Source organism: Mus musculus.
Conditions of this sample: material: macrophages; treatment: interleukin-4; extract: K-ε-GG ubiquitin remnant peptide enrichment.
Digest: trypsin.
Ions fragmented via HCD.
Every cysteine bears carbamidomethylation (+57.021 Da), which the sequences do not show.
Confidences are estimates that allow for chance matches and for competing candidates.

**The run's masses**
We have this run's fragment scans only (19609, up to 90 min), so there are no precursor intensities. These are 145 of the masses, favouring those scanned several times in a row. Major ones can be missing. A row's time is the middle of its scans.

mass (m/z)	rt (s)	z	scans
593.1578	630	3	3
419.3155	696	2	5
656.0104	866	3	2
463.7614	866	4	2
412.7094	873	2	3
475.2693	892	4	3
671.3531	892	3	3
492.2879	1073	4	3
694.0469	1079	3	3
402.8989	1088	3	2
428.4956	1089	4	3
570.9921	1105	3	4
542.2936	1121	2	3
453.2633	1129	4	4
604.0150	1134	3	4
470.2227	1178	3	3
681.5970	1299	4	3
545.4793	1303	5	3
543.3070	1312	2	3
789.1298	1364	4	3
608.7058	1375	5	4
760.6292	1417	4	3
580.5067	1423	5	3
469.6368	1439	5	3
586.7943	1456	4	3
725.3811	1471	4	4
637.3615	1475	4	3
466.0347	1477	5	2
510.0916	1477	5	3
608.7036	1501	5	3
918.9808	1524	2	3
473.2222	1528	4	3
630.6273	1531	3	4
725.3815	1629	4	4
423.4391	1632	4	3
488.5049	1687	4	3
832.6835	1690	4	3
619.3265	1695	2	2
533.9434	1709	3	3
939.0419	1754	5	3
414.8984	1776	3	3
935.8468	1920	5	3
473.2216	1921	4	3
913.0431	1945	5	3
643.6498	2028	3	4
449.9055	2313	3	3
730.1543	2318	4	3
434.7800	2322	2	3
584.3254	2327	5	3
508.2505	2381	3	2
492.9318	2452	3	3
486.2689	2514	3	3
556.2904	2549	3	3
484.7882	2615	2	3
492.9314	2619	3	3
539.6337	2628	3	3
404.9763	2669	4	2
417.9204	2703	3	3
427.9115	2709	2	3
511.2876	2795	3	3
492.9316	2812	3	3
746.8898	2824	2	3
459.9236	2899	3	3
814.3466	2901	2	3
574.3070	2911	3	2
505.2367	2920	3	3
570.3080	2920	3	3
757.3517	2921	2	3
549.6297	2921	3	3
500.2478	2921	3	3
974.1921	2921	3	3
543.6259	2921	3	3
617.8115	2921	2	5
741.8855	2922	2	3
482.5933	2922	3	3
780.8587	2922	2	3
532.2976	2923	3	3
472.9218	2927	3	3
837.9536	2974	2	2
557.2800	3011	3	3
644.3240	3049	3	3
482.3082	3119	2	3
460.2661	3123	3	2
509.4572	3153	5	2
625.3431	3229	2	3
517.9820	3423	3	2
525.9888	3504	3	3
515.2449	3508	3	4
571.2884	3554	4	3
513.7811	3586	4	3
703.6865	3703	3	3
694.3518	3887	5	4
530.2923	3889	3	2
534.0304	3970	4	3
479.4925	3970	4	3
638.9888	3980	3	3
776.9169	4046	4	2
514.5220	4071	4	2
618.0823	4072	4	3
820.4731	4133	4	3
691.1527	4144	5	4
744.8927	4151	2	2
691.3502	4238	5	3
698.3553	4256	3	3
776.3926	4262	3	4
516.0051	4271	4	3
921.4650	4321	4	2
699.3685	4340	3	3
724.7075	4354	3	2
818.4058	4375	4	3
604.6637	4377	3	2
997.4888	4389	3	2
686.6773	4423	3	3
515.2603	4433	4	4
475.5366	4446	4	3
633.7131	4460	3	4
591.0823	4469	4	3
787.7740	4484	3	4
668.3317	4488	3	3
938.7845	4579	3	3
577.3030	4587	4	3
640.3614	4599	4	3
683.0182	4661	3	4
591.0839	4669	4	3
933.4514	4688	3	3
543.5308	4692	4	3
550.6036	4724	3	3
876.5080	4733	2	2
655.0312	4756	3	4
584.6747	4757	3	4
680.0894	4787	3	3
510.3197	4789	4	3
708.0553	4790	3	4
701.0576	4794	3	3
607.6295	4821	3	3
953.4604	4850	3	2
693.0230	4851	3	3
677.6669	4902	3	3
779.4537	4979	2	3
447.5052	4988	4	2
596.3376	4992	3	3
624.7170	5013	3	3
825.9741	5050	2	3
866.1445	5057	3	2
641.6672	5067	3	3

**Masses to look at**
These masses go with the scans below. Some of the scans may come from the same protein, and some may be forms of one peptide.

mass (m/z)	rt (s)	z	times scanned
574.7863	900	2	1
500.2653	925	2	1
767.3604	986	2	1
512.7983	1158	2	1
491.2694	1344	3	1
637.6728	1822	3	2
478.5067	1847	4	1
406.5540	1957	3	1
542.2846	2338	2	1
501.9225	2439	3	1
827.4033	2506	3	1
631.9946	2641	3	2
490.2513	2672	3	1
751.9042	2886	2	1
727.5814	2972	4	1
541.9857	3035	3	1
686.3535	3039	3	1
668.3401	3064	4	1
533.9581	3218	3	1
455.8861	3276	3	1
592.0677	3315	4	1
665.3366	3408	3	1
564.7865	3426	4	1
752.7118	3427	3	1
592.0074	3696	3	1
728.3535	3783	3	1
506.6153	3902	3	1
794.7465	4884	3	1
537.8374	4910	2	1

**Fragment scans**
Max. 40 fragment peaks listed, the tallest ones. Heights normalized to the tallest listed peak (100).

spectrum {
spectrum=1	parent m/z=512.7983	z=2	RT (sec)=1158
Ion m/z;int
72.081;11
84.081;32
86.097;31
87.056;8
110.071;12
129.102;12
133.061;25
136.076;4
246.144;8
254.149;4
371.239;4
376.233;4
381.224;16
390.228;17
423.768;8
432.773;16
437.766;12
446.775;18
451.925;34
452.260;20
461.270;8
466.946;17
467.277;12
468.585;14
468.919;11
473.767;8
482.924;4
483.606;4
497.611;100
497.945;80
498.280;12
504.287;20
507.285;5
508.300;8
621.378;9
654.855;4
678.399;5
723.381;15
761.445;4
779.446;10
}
Ion assignments: no assignments
Assignment: unknown

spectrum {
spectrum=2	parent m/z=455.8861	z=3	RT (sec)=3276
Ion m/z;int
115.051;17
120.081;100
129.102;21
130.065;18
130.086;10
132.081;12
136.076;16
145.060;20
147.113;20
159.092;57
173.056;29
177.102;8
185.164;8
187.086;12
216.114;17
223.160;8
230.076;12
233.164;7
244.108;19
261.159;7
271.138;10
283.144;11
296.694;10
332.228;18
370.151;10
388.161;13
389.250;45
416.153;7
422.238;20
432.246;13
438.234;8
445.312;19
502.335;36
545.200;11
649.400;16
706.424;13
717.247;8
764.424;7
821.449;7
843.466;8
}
Ion assignments: no assignments
Assignment: no reliable match

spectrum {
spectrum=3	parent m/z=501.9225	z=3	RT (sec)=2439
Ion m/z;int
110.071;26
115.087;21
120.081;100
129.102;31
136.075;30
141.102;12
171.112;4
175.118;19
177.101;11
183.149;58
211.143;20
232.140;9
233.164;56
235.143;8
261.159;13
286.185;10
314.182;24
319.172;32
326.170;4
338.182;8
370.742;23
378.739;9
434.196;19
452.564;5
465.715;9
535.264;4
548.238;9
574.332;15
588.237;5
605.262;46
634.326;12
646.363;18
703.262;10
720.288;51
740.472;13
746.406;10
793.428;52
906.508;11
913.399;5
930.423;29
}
Ion assignments:
- y1, 175.12
- y2, 232.14
- y3, 319.17
- y4, 434.20
- y5, 548.24
- y6, 605.26
- y7, 720.29
- y9, 930.42
- y9++, 465.72
- b2, 261.16
- b4, 574.33
- y6-NH3, 588.24
- y7-NH3, 703.26
- y9-NH3, 913.40
- a2, 233.16
- PL-CO internal, 183.15
- PL internal, 211.14
- K[GG]A-CO internal, 286.19
- K[GG]A internal, 314.18
- PLD internal, 326.17
- imm(F), 120.08
Assignment: FLK[GG]APLDGNDSGR
How sure: 0.99

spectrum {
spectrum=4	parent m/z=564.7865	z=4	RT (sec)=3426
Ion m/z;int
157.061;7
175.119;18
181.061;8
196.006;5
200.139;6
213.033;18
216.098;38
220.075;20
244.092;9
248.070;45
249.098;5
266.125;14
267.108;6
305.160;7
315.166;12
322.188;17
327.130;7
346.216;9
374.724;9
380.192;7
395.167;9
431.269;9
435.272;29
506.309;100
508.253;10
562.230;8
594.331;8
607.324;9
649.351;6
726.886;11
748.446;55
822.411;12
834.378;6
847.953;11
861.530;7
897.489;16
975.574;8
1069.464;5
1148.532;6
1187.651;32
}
Ion assignments:
- y1, 175.12
- y2, 322.19
- y3, 435.27
- y4, 506.31
- y5, 748.45
- y5++, 374.72
- y6, 861.53
- y6++, 431.27
- y7, 975.57
- y9, 1187.65
- y9++, 594.33
- y11++, 726.89
- y13++, 847.95
- y14++, 897.49
- b2, 248.07
- b5, 562.23
- b9, 1069.46
- y2-NH3, 305.16
- y10-H2O++, 649.35
- a2, 220.08
- SQ internal, 216.10
- EH-H2O internal, 249.10
- HQ internal, 266.13
- EH internal, 267.11
- SQV internal, 315.17
- PDN internal, 327.13
- LEH internal, 380.19
- EHQ internal, 395.17
- LEHQ internal, 508.25
Assignment: SCSQVLEHQPDNIK[GG]ALFR
How sure: 0.99

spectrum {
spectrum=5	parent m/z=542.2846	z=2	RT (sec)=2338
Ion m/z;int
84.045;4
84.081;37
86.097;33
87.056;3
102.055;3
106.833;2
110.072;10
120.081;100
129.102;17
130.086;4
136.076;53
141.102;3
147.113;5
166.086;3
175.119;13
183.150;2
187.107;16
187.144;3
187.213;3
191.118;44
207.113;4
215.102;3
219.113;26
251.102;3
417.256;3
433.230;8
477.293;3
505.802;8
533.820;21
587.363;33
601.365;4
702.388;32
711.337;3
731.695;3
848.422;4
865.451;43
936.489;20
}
Ion assignments:
- y1, 175.12
- y2, 417.26
- y4, 587.36
- y5, 702.39
- y6, 865.45
- y6++, 433.23
- y7, 936.49
- b2, 219.11
- y6-NH3, 848.42
- a2, 191.12
- imm(L/I), 86.10
- imm(F), 120.08
- imm(Y), 136.08
Assignment: FAYDGLK[GG]R
How sure: 0.99

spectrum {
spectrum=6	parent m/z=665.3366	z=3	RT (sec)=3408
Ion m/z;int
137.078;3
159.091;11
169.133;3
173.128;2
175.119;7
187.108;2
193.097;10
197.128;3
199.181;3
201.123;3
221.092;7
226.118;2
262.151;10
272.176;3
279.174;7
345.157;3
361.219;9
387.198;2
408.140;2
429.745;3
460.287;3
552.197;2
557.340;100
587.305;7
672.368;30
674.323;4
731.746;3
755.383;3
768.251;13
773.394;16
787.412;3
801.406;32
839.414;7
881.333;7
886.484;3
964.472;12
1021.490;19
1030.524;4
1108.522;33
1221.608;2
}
Ion assignments:
- y1, 175.12
- y2, 262.15
- y3, 361.22
- y4, 460.29
- y5, 557.34
- y5++, 279.17
- y6, 672.37
- y7, 801.41
- y8, 964.47
- y9, 1021.49
- y10, 1108.52
- y11, 1221.61
- b2, 187.11
- b5, 587.31
- b6, 773.39
- b6++, 387.20
- b7, 886.48
- b9, 1030.52
- b6-H2O, 755.38
- PV-CO internal, 169.13
- LS-CO internal, 173.13
- GY-CO internal, 193.10
- PV internal, 197.13
- LS internal, 201.12
- GY internal, 221.09
- SAW internal, 345.16
- YED internal, 408.14
- imm(W), 159.09
Assignment: VSK[GG]SAWLSGYEDPVVSR
How sure: 0.99

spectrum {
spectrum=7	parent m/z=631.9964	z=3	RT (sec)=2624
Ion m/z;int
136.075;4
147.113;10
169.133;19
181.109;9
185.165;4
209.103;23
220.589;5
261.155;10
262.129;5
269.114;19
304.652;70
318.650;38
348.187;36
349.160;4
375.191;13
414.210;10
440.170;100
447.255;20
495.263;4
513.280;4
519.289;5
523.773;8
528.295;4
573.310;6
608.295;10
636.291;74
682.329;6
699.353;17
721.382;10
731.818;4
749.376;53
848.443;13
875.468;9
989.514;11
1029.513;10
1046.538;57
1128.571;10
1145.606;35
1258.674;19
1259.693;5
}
Ion assignments:
- y1, 147.11
- y2, 261.16
- y3, 348.19
- y4, 447.26
- y6, 875.47
- y7, 989.51
- y7++, 495.26
- y8, 1046.54
- y8++, 523.77
- y9, 1145.61
- y9++, 573.31
- b2, 209.10
- b4, 440.17
- b4++, 220.59
- b5++, 269.11
- b6, 636.29
- b6++, 318.65
- b7, 749.38
- b7++, 375.19
- b8, 848.44
- y8-NH3, 1029.51
- y9-NH3, 1128.57
- b3-H2O, 262.13
- a2, 181.11
- a6, 608.30
- a7, 721.38
- GNK[GG] internal, 414.21
- VGNK[GG] internal, 513.28
- K[GG]WV internal, 528.30
Assignment: HAACPVLVGNK[GG]WVSNK
How sure: 0.99

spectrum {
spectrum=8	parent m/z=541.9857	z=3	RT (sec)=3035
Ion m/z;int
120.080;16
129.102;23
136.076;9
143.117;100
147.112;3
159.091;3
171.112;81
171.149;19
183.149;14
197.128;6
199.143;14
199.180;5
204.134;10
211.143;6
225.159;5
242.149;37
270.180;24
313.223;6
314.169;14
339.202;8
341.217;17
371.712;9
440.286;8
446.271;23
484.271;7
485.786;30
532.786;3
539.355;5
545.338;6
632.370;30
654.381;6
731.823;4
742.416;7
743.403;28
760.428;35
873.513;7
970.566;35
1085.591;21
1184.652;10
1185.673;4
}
Ion assignments:
- y1, 147.11
- y2, 204.13
- y3, 446.27
- y4, 545.34
- y5, 632.37
- y6, 760.43
- y7, 873.51
- y8, 970.57
- y8++, 485.79
- y9, 1085.59
- y10, 1184.65
- b2, 171.11
- b3, 242.15
- b4, 341.22
- b5, 440.29
- b6, 539.36
- b7, 654.38
- y1-H2O, 129.10
- y6-H2O, 742.42
- y6-NH3, 743.40
- y6-H2O++, 371.71
- a2, 143.12
- a4, 313.22
- VV-CO internal, 171.15
- PI-CO internal, 183.15
- VV internal, 199.14
- PI internal, 211.14
- VAV internal, 270.18
- VVD internal, 314.17
- PIQ internal, 339.20
Assignment: AVAVVVDPIQSVK[GG]GK
How sure: 0.99

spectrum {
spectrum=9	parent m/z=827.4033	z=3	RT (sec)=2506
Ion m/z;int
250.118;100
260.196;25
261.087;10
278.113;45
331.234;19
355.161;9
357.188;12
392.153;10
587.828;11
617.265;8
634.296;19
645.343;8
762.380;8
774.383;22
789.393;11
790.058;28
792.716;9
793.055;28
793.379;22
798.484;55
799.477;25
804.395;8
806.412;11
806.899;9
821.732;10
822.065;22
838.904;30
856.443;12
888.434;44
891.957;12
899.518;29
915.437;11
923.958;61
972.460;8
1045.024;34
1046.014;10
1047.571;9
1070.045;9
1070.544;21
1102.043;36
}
Ion assignments:
- y2, 260.20
- y3, 331.23
- y8, 899.52
- y10++, 587.83
- y11++, 645.34
- y13++, 774.38
- y14++, 838.90
- y15++, 888.43
- y16++, 923.96
- y17++, 1045.02
- y18++, 1102.04
- y19+++, 789.39
- b2, 278.11
- b3, 392.15
- b4, 634.30
- b6, 804.40
- y15-CH4SO++, 856.44
- y16-CH4SO++, 891.96
- y18-CH4SO++, 1070.05
- b2-NH3, 261.09
- b4-NH3, 617.27
- b7-H2O, 915.44
- a2, 250.12
- precursor-NH3+++, 821.73
- PEQ internal, 355.16
- NK[GG] internal, 357.19
- precursor-NH3+++ isotope, 822.07
- y18-CH4SO++ isotope, 1070.54
Assignment: NYNK[GG]AVEEEDKM[Oxidation]TPEQLAIK
How sure: 0.99

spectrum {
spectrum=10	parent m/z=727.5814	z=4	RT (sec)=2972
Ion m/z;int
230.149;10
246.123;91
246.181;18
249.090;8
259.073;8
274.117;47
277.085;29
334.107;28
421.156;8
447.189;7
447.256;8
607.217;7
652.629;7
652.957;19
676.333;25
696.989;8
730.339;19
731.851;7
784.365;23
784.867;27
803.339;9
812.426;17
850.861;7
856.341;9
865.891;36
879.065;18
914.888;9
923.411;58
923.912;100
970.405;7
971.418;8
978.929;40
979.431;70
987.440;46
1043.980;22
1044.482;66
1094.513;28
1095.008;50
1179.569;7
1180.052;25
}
Ion assignments:
- y2, 246.18
- y7, 812.43
- y10++, 676.33
- y12++, 784.37
- y13++, 865.89
- y14++, 923.41
- y15++, 987.44
- y16++, 1043.98
- y17++, 1094.51
- y19++, 1179.57
- b2, 274.12
- b3, 421.16
- b5, 607.22
- y11-H2O++, 731.85
- y14-NH3++, 914.89
- y15-NH3++, 978.93
- b7-H2O, 803.34
- b9-H2O, 1044.48
- a2, 246.12
- M[Oxidation]E-CO internal, 249.09
- M[Oxidation]E-H2O internal, 259.07
- M[Oxidation]E internal, 277.09
- M[Oxidation]EG internal, 334.11
- M[Oxidation]EGL internal, 447.19
- y12++ isotope, 784.87
- y14++ isotope, 923.91
- y15-NH3++ isotope, 979.43
- y17++ isotope, 1095.01
Assignment: SWM[Oxidation]EGLTLQDYSEHCK[GG]HNESVVK
How sure: 0.99

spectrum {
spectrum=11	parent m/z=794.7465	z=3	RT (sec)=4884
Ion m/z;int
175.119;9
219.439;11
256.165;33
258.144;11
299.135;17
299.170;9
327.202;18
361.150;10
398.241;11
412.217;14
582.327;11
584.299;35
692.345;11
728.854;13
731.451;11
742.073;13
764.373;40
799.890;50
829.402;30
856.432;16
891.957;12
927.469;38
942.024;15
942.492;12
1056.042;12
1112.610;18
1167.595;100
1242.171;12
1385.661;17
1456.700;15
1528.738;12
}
Ion assignments:
- y6, 692.35
- y7, 829.40
- y8, 942.49
- y10, 1167.60
- y10++, 584.30
- y11, 1385.66
- y12, 1456.70
- y12++, 728.85
- y13++, 764.37
- y14++, 799.89
- y15++, 856.43
- y16++, 891.96
- y17++, 927.47
- y20++, 1056.04
- b5-H2O, 412.22
- b7-H2O, 582.33
- AAL internal, 256.17
- SAV internal, 258.14
- AALA internal, 327.20
- AAW[Dioxidation] internal, 361.15
Assignment: SALSAVAALAAAW[Dioxidation]PQLHQGCSLK
How sure: 0.90

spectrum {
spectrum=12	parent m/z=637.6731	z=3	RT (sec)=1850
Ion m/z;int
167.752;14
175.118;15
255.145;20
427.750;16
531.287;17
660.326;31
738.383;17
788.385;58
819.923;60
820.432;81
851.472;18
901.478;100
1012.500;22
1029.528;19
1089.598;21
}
Ion assignments:
- y1, 175.12
- y4, 531.29
- y5, 660.33
- y6, 788.39
- y7, 901.48
- y8, 1029.53
- y13++, 819.92
- y8-NH3, 1012.50
- b3-H2O, 255.15
- PGK[GG]NVQ internal, 738.38
Assignment: GSKPGK[GG]NVQLQENEIR
How sure: 0.85
Close rivals: something else (prob. 0.15)

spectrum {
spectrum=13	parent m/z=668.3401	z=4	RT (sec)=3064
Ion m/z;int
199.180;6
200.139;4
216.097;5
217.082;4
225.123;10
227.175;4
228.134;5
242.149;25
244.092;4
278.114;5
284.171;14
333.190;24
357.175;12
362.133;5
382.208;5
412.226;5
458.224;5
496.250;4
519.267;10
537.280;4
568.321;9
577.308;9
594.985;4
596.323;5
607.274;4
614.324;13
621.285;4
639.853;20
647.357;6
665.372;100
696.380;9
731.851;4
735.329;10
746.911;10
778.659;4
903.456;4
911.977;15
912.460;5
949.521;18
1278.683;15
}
Ion assignments:
- y2, 284.17
- y3, 412.23
- y5, 568.32
- y6, 665.37
- y6++, 333.19
- y9, 949.52
- y10++, 596.32
- y11, 1278.68
- y11++, 639.85
- y12++, 696.38
- y13++, 746.91
- y16++, 911.98
- b2, 242.15
- b3, 357.18
- b4, 458.22
- b5, 621.29
- b6, 735.33
- y16-NH3++, 903.46
- b2-NH3, 225.12
- NL-CO internal, 200.14
- TN internal, 216.10
- DT internal, 217.08
- NL internal, 228.13
- QD internal, 244.09
- YN internal, 278.11
- GNLP internal, 382.21
- PGVQH internal, 519.27
Assignment: LQDTYNLDTNTISK[GG]GNLPGVQHK
How sure: 0.99

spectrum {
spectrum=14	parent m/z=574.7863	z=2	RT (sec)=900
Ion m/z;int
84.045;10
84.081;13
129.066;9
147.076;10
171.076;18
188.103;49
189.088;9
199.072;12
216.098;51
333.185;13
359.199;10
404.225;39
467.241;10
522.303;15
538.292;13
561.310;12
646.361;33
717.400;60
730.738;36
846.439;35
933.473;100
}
Ion assignments:
- y3, 333.19
- y4, 404.23
- y5, 646.36
- y6, 717.40
- y6++, 359.20
- y7, 846.44
- y8, 933.47
- y8++, 467.24
- b2, 216.10
- b2-NH3, 199.07
- a2, 188.10
- AG internal, 129.07
- TS-H2O internal, 171.08
- TS internal, 189.09
- imm(E-H2O), 84.05
Assignment: NTSEAK[GG]AGTR
How sure: 0.99

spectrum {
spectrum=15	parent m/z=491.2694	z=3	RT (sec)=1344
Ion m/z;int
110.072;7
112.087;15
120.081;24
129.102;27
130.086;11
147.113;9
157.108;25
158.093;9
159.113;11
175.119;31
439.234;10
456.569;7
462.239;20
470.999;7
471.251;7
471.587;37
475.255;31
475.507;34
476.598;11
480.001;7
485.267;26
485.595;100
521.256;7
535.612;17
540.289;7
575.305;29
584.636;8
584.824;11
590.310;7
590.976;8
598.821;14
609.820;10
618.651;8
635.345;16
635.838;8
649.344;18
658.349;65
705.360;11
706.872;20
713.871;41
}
Ion assignments: no assignments
Assignment: no confident match

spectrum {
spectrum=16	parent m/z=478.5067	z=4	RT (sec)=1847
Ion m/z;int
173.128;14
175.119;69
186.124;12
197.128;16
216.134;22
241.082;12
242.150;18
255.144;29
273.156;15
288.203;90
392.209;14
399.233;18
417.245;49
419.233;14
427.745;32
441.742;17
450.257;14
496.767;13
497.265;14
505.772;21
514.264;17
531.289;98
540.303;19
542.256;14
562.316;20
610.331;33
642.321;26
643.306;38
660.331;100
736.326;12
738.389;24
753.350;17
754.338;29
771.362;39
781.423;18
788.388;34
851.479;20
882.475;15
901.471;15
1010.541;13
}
Same neutral mass as scan 12, in a different charge state and at about the same time. Recurring here: scan 12's y1, y4, y5, y6 and y7.
Ion assignments:
- y1, 175.12
- y2, 288.20
- y3, 417.25
- y4, 531.29
- y5, 660.33
- y6, 788.39
- y7, 901.47
- b3, 273.16
- b7++, 392.21
- b8, 882.48
- b8++, 441.74
- b9, 1010.54
- b9++, 505.77
- b10++, 562.32
- y3-H2O, 399.23
- y4-NH3, 514.26
- y5-H2O, 642.32
- y5-NH3, 643.31
- y6-NH3, 771.36
- b3-H2O, 255.14
- b9-H2O++, 496.77
- SK internal, 216.13
- QL internal, 242.15
- PGK[GG]NV internal, 610.33
- PGK[GG]NVQ internal, 738.39
- b9-H2O++ isotope, 497.27
Assignment: GSKPGK[GG]NVQLQENEIR
How sure: 0.90
Close rivals: GSK[GG]PGKNVQLQENEIR (prob. 0.10)

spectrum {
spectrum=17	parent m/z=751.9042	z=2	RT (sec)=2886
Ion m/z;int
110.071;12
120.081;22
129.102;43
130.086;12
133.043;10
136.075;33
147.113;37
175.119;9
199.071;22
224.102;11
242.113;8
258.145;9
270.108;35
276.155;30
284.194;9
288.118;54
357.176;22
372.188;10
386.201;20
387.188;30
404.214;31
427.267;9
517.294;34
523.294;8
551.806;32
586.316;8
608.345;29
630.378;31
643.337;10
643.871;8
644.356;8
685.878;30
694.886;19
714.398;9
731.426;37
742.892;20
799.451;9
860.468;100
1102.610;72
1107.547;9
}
Ion assignments:
- y1, 147.11
- y2, 276.16
- y3, 404.21
- y4, 517.29
- y5, 630.38
- y6, 731.43
- y7, 860.47
- y8, 1102.61
- y8++, 551.81
- y9++, 608.35
- y10++, 643.87
- b3, 288.12
- b5, 643.34
- y1-H2O, 129.10
- y1-NH3, 130.09
- y2-H2O, 258.15
- y3-H2O, 386.20
- y3-NH3, 387.19
- y6-NH3, 714.40
- b2-H2O, 199.07
- b3-H2O, 270.11
- precursor-H2O++, 742.89
- K[GG]E internal, 372.19
- ALK[GG] internal, 427.27
- LK[GG]ET internal, 586.32
Assignment: ESALK[GG]ETLLQEK
How sure: 0.99

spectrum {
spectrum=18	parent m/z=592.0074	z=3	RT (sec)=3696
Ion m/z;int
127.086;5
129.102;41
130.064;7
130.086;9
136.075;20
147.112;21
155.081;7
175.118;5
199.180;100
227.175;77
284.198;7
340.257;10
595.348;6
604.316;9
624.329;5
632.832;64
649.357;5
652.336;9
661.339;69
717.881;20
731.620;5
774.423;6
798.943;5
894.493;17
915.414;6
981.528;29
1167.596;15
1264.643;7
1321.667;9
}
Ion assignments:
- y1, 147.11
- y5, 595.35
- y7, 894.49
- y8, 981.53
- y10, 1167.60
- y11, 1264.64
- y11++, 632.83
- y12, 1321.67
- y12++, 661.34
- y13++, 717.88
- y14++, 774.42
- b2, 227.18
- b3, 340.26
- y1-H2O, 129.10
- y1-NH3, 130.09
- y12-H2O++, 652.34
- a2, 199.18
- GP-CO internal, 127.09
- GP internal, 155.08
- LLG internal, 284.20
Assignment: LLLLGPGESGK[GG]STFIK
How sure: 0.99

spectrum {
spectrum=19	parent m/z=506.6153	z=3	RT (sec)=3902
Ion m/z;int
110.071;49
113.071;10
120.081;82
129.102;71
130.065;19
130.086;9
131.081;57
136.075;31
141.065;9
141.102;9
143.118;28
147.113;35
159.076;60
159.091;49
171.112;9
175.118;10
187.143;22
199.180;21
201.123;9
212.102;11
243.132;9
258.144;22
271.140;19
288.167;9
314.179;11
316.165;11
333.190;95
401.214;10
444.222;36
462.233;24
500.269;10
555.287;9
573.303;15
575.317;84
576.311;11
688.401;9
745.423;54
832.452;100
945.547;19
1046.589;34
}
Ion assignments:
- y1, 147.11
- y2, 333.19
- y3, 462.23
- y4, 575.32
- y4++, 288.17
- y5, 688.40
- y6, 745.42
- y7, 832.45
- y8, 945.55
- y9, 1046.59
- b2, 159.08
- b5, 573.30
- y1-H2O, 129.10
- y1-NH3, 130.09
- y2-NH3, 316.17
- y3-H2O, 444.22
- b2-H2O, 141.07
- b3-H2O, 212.10
- b5-H2O, 555.29
- a2, 131.08
- GL-CO internal, 143.12
- GL internal, 171.11
- LS internal, 201.12
- LE internal, 243.13
- LSG internal, 258.14
- AK[GG] internal, 314.18
- SAK[GG] internal, 401.21
- imm(W), 159.09
Assignment: ASAK[GG]TLSGLLEWK
How sure: 0.99

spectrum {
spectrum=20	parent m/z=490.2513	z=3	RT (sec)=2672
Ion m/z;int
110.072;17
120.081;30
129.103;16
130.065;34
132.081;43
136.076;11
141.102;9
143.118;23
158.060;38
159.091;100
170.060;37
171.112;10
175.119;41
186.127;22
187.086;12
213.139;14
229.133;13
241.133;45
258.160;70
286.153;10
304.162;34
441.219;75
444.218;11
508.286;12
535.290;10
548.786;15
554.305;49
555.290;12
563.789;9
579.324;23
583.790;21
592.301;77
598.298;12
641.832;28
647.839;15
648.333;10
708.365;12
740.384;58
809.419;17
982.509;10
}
Ion assignments:
- y1, 175.12
- y2, 304.16
- y3, 441.22
- y4, 554.31
- y5, 740.38
- y7++, 548.79
- y8++, 592.30
- y9++, 641.83
- b2, 286.15
- y8-NH3++, 583.79
- a2, 258.16
- SNK[GG] internal, 444.22
- imm(H), 110.07
- imm(W), 159.09
Assignment: WVSNK[GG]WLHER
How sure: 0.99
Probably mixed in: GLTEAGLYR (2+, m/z 490.26): b2 171.11, y4 508.29, y5 579.32, y6 708.37, y7 809.42

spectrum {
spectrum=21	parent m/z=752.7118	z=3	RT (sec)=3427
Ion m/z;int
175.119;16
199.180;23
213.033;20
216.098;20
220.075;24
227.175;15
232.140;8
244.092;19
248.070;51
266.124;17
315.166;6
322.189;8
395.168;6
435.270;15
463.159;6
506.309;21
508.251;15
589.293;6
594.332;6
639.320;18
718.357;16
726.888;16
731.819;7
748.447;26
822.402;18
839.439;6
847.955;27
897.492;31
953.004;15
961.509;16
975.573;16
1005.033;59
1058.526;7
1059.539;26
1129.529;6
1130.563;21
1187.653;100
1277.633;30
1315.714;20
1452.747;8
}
Same neutral mass as scan 4, in a different charge state and at about the same time. Recurring here: scan 4's y4, y5, y7, y9, y9++, y11++, y13++ and y14++.
Ion assignments:
- y1, 175.12
- y2, 322.19
- y3, 435.27
- y4, 506.31
- y5, 748.45
- y7, 975.57
- y9, 1187.65
- y9++, 594.33
- y10, 1315.71
- y11++, 726.89
- y13++, 847.96
- y14++, 897.49
- y15++, 961.51
- y16++, 1005.03
- b2, 248.07
- b4, 463.16
- y13-NH3++, 839.44
- y15-NH3++, 953.00
- a2, 220.08
- SQ internal, 216.10
- HQ internal, 266.12
- SQV internal, 315.17
- EHQ internal, 395.17
- LEHQ internal, 508.25
Assignment: SCSQVLEHQPDNIK[GG]ALFR
How sure: 0.99

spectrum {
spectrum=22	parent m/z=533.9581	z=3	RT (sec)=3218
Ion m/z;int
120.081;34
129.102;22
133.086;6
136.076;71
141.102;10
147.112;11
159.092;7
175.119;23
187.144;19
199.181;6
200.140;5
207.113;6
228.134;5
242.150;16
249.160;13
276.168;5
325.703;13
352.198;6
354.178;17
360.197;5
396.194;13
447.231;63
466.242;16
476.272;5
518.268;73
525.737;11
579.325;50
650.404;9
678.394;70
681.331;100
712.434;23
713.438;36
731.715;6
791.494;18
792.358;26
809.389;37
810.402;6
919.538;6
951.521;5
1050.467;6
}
Ion assignments:
- y1, 175.12
- y3, 360.20
- y4, 447.23
- y5, 518.27
- y6, 681.33
- y7, 809.39
- b3, 352.20
- b4, 466.24
- b5, 579.33
- b6, 678.39
- b8, 919.54
- y7-NH3, 792.36
- y7-H2O++, 396.19
- a2, 187.14
- NL-CO internal, 200.14
- NL internal, 228.13
- IQ internal, 242.15
- imm(Y), 136.08
Assignment: TLHNLVIQYASQGR
How sure: 0.99

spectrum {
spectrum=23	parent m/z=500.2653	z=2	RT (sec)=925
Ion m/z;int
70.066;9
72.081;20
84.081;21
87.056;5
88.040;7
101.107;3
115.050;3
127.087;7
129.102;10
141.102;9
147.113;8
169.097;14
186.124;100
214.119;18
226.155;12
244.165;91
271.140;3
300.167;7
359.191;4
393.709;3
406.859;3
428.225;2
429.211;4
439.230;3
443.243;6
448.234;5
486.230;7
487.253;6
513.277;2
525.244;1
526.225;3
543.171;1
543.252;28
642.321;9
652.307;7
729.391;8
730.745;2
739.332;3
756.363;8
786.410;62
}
Ion assignments:
- y1, 147.11
- y2, 244.17
- y3, 359.19
- y4, 487.25
- y5, 729.39
- y6, 786.41
- y6++, 393.71
- y7++, 443.24
- b2, 214.12
- b3, 271.14
- b4, 513.28
- b6, 756.36
- y1-H2O, 129.10
- y2-H2O, 226.16
- b6-NH3, 739.33
- a1, 87.06
- a2, 186.12
- GK[GG] internal, 300.17
- GK[GG]Q internal, 428.23
- K[GG]QD internal, 486.23
- GK[GG]QD internal, 543.25
- imm(P), 70.07
- imm(V), 72.08
- imm(K-NH3), 84.08
- imm(D), 88.04
- imm(K), 101.11
Assignment: NVGK[GG]QDPK
How sure: 0.99

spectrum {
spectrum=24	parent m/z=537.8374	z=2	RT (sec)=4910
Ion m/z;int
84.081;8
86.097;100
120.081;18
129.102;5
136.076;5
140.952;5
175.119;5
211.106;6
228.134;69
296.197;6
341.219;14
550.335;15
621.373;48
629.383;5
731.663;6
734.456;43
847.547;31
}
Ion assignments:
- y1, 175.12
- y4, 550.34
- y5, 621.37
- y6, 734.46
- y7, 847.55
- b2, 228.13
- b3, 341.22
- b2-NH3, 211.11
- imm(L/I), 86.10
- imm(Y), 136.08
Assignment: LNILALVYR
How sure: 0.99

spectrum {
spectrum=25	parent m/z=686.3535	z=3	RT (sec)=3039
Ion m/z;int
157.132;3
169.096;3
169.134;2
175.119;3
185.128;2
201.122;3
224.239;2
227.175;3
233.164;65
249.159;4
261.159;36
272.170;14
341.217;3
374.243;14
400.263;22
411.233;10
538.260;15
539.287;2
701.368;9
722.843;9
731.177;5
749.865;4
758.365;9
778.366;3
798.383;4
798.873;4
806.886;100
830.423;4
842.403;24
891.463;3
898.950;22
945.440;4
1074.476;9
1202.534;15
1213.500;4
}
Ion assignments:
- y1, 175.12
- y2, 272.17
- y3, 400.26
- y5, 701.37
- y6, 830.42
- y7, 945.44
- y8, 1074.48
- y9, 1202.53
- y10++, 722.84
- y11++, 758.37
- y12++, 806.89
- y13++, 842.40
- y14++, 898.95
- b2, 261.16
- b3, 374.24
- y12-NH3++, 798.38
- a2, 233.16
- LA-CO internal, 157.13
- AP internal, 169.10
- LA internal, 185.13
- IL internal, 227.18
- PAK[GG] internal, 411.23
- PAK[GG]Q internal, 539.29
Assignment: FILAPAK[GG]QEDEWDKPR
How sure: 0.99

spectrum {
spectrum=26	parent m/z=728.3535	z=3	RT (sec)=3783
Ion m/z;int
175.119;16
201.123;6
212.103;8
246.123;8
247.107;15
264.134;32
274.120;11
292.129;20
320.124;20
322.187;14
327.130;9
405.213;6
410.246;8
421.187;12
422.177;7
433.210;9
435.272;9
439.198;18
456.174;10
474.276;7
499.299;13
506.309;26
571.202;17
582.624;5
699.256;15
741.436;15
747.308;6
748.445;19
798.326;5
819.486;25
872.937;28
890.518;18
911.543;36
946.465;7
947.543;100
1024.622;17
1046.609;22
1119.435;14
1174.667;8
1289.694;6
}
Ion assignments:
- y1, 175.12
- y2, 322.19
- y3, 435.27
- y4, 506.31
- y5, 748.45
- y6, 819.49
- y6++, 410.25
- y7, 890.52
- y8, 947.54
- y8++, 474.28
- y9, 1046.61
- y10, 1174.67
- y11, 1289.69
- y15++, 872.94
- y16++, 946.47
- b2, 292.13
- b3, 439.20
- b2-H2O, 274.12
- b3-H2O, 421.19
- b3-NH3, 422.18
- b6-H2O, 747.31
- b9-H2O, 1119.44
- a2, 264.13
- PN internal, 212.10
- PND internal, 327.13
- PNDE internal, 456.17
- PNDED internal, 571.20
- PNDEDQ internal, 699.26
Assignment: QYFPNDEDQVGAAK[GG]ALFR
How sure: 0.99

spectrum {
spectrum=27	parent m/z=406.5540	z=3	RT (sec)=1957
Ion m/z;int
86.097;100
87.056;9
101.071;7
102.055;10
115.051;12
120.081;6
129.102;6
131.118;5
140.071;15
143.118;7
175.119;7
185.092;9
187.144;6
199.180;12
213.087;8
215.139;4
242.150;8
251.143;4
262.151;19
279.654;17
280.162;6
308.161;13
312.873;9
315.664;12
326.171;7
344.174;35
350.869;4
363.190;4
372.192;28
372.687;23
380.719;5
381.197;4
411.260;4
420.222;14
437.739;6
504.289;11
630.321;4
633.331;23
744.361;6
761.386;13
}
Ion assignments:
- y1, 175.12
- y2, 262.15
- y3, 504.29
- y4, 633.33
- y5, 761.39
- y5++, 381.20
- y6++, 437.74
- y4-H2O++, 308.16
- y5-NH3, 744.36
- y5-H2O++, 372.19
- y5-NH3++, 372.69
- b2-H2O, 213.09
- b3-H2O, 326.17
- a1, 102.06
- TL-CO internal, 187.14
- TL internal, 215.14
- LQ internal, 242.15
- imm(L/I), 86.10
- imm(Q), 101.07
Assignment: ETLLQEK[GG]SR
How sure: 0.99

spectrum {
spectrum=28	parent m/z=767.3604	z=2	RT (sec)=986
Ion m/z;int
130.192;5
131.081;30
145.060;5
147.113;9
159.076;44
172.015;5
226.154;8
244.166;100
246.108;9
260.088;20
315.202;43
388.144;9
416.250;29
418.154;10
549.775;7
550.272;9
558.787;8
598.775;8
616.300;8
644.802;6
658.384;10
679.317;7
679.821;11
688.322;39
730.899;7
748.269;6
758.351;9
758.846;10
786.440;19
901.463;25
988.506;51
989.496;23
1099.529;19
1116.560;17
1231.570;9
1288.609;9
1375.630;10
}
Ion assignments:
- y1, 147.11
- y2, 244.17
- y3, 315.20
- y4, 416.25
- y5, 658.38
- y6, 786.44
- y7, 901.46
- y8, 988.51
- y9, 1116.56
- y9++, 558.79
- y10, 1231.57
- y10++, 616.30
- y11, 1288.61
- y11++, 644.80
- y12, 1375.63
- y12++, 688.32
- b2, 159.08
- b3, 246.11
- b5, 418.15
- b8, 748.27
- y2-H2O, 226.15
- y9-NH3, 1099.53
- y9-H2O++, 549.78
- y9-NH3++, 550.27
- y12-H2O++, 679.32
- y12-NH3++, 679.82
- a2, 131.08
- precursor-H2O++, 758.35
- precursor-NH3++, 758.85
- SG internal, 145.06
- SGD internal, 260.09
- SGDQ internal, 388.14
Assignment: SASGDQSDQK[GG]TAPK
How sure: 0.99

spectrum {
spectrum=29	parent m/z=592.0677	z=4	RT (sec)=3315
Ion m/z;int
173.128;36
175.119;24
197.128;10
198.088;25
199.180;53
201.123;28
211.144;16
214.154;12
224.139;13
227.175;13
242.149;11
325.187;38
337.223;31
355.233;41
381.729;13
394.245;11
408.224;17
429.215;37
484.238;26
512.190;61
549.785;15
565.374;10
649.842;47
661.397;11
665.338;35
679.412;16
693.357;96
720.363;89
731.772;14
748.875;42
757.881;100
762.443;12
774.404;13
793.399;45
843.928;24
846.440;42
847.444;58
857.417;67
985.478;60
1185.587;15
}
Ion assignments:
- y1, 175.12
- y5, 720.36
- y6, 857.42
- y6++, 429.22
- y7, 985.48
- y8++, 549.79
- y9, 1185.59
- y10++, 649.84
- y11++, 693.36
- y12++, 757.88
- y13++, 793.40
- y14++, 843.93
- b2, 242.15
- b3, 355.23
- b5, 565.37
- b6, 679.41
- y7-H2O++, 484.24
- y12-H2O++, 748.88
- b2-H2O, 224.14
- b3-H2O, 337.22
- b6-H2O, 661.40
- b7-H2O, 762.44
- a2, 214.15
- SL-CO internal, 173.13
- LI-CO internal, 199.18
- SL internal, 201.12
- IP internal, 211.14
- LI internal, 227.18
- PLN internal, 325.19
Assignment: QLIPLNTAESLSLQHSESK[GG]R
How sure: 0.99

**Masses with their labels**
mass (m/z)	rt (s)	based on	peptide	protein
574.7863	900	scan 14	NTSEAK[GG]AGTR	Baz1a
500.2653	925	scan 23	NVGK[GG]QDPK	Psmd14
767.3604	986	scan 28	SASGDQSDQK[GG]TAPK	P4ha1
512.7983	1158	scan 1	unknown	-
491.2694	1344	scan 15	unknown	-
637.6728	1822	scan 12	GSKPGK[GG]NVQLQENEIR	Ppp1cc
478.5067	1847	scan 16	GSKPGK[GG]NVQLQENEIR (site uncertain)	Ppp1cc
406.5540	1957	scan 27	ETLLQEK[GG]SR	Baz1a
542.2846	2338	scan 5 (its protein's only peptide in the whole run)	FAYDGLK[GG]R	Ndufs1 (rests on one peptide)
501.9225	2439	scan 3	FLK[GG]APLDGNDSGR	Baz1a
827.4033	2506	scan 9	NYNK[GG]AVEEEDKM[Oxidation]TPEQLAIK	Psmd14
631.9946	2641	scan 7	HAACPVLVGNK[GG]WVSNK	P4ha1
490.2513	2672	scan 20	WVSNK[GG]WLHER	P4ha1
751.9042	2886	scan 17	ESALK[GG]ETLLQEK	Baz1a
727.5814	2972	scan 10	SWM[Oxidation]EGLTLQDYSEHCK[GG]HNESVVK	Psmd14
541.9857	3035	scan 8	AVAVVVDPIQSVK[GG]GK	Psmd14
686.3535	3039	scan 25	FILAPAK[GG]QEDEWDKPR	P4ha1
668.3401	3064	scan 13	LQDTYNLDTNTISK[GG]GNLPGVQHK	P4ha1
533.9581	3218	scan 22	TLHNLVIQYASQGR	Klc1 (or a close relative)
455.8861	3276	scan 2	unknown	-
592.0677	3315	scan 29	QLIPLNTAESLSLQHSESK[GG]R	Baz1a
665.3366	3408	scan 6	VSK[GG]SAWLSGYEDPVVSR	a variant or close relative of P4ha1
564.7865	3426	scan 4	SCSQVLEHQPDNIK[GG]ALFR	Fkbp8
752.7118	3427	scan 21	SCSQVLEHQPDNIK[GG]ALFR	Fkbp8
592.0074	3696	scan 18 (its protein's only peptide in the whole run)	LLLLGPGESGK[GG]STFIK	Gna15 (rests on one peptide)
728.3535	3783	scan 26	QYFPNDEDQVGAAK[GG]ALFR	P4ha1
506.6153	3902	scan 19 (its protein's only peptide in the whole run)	ASAK[GG]TLSGLLEWK	Hnrnpll (rests on one peptide)
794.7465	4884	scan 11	SALSAVAALAAAW[Dioxidation]PQLHQGCSLK	Baz1a
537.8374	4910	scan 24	LNILALVYR	Klc1 (or a close relative)

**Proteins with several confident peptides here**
- Scans 3, 11, 14, 17, 27 and 29: 6 peptides of Bromodomain adjacent to zinc finger domain protein 1A (Baz1a, O88379). These scans cover residues 519-541, 917-930, 1096-1108, 1386-1405 and 1511-1520 of its 1555 residues.
- Scans 6, 7, 13, 20, 25, 26 and 28: 7 peptides of Prolyl 4-hydroxylase subunit alpha-1 (P4ha1, Q60715) or of its close relatives.
- Scans 8, 9, 10 and 23: 4 peptides of 26S proteasome non-ATPase regulatory subunit 14 (Psmd14, O35593). These scans cover residues 140-154, 224-246 and 254-281 of its 310 residues.
- Scans 22 and 24: 2 peptides of Kinesin light chain 1 (Klc1, O88447). These scans cover residues 213-226 and 256-264 of its 541 residues. Each could also come from a close relative.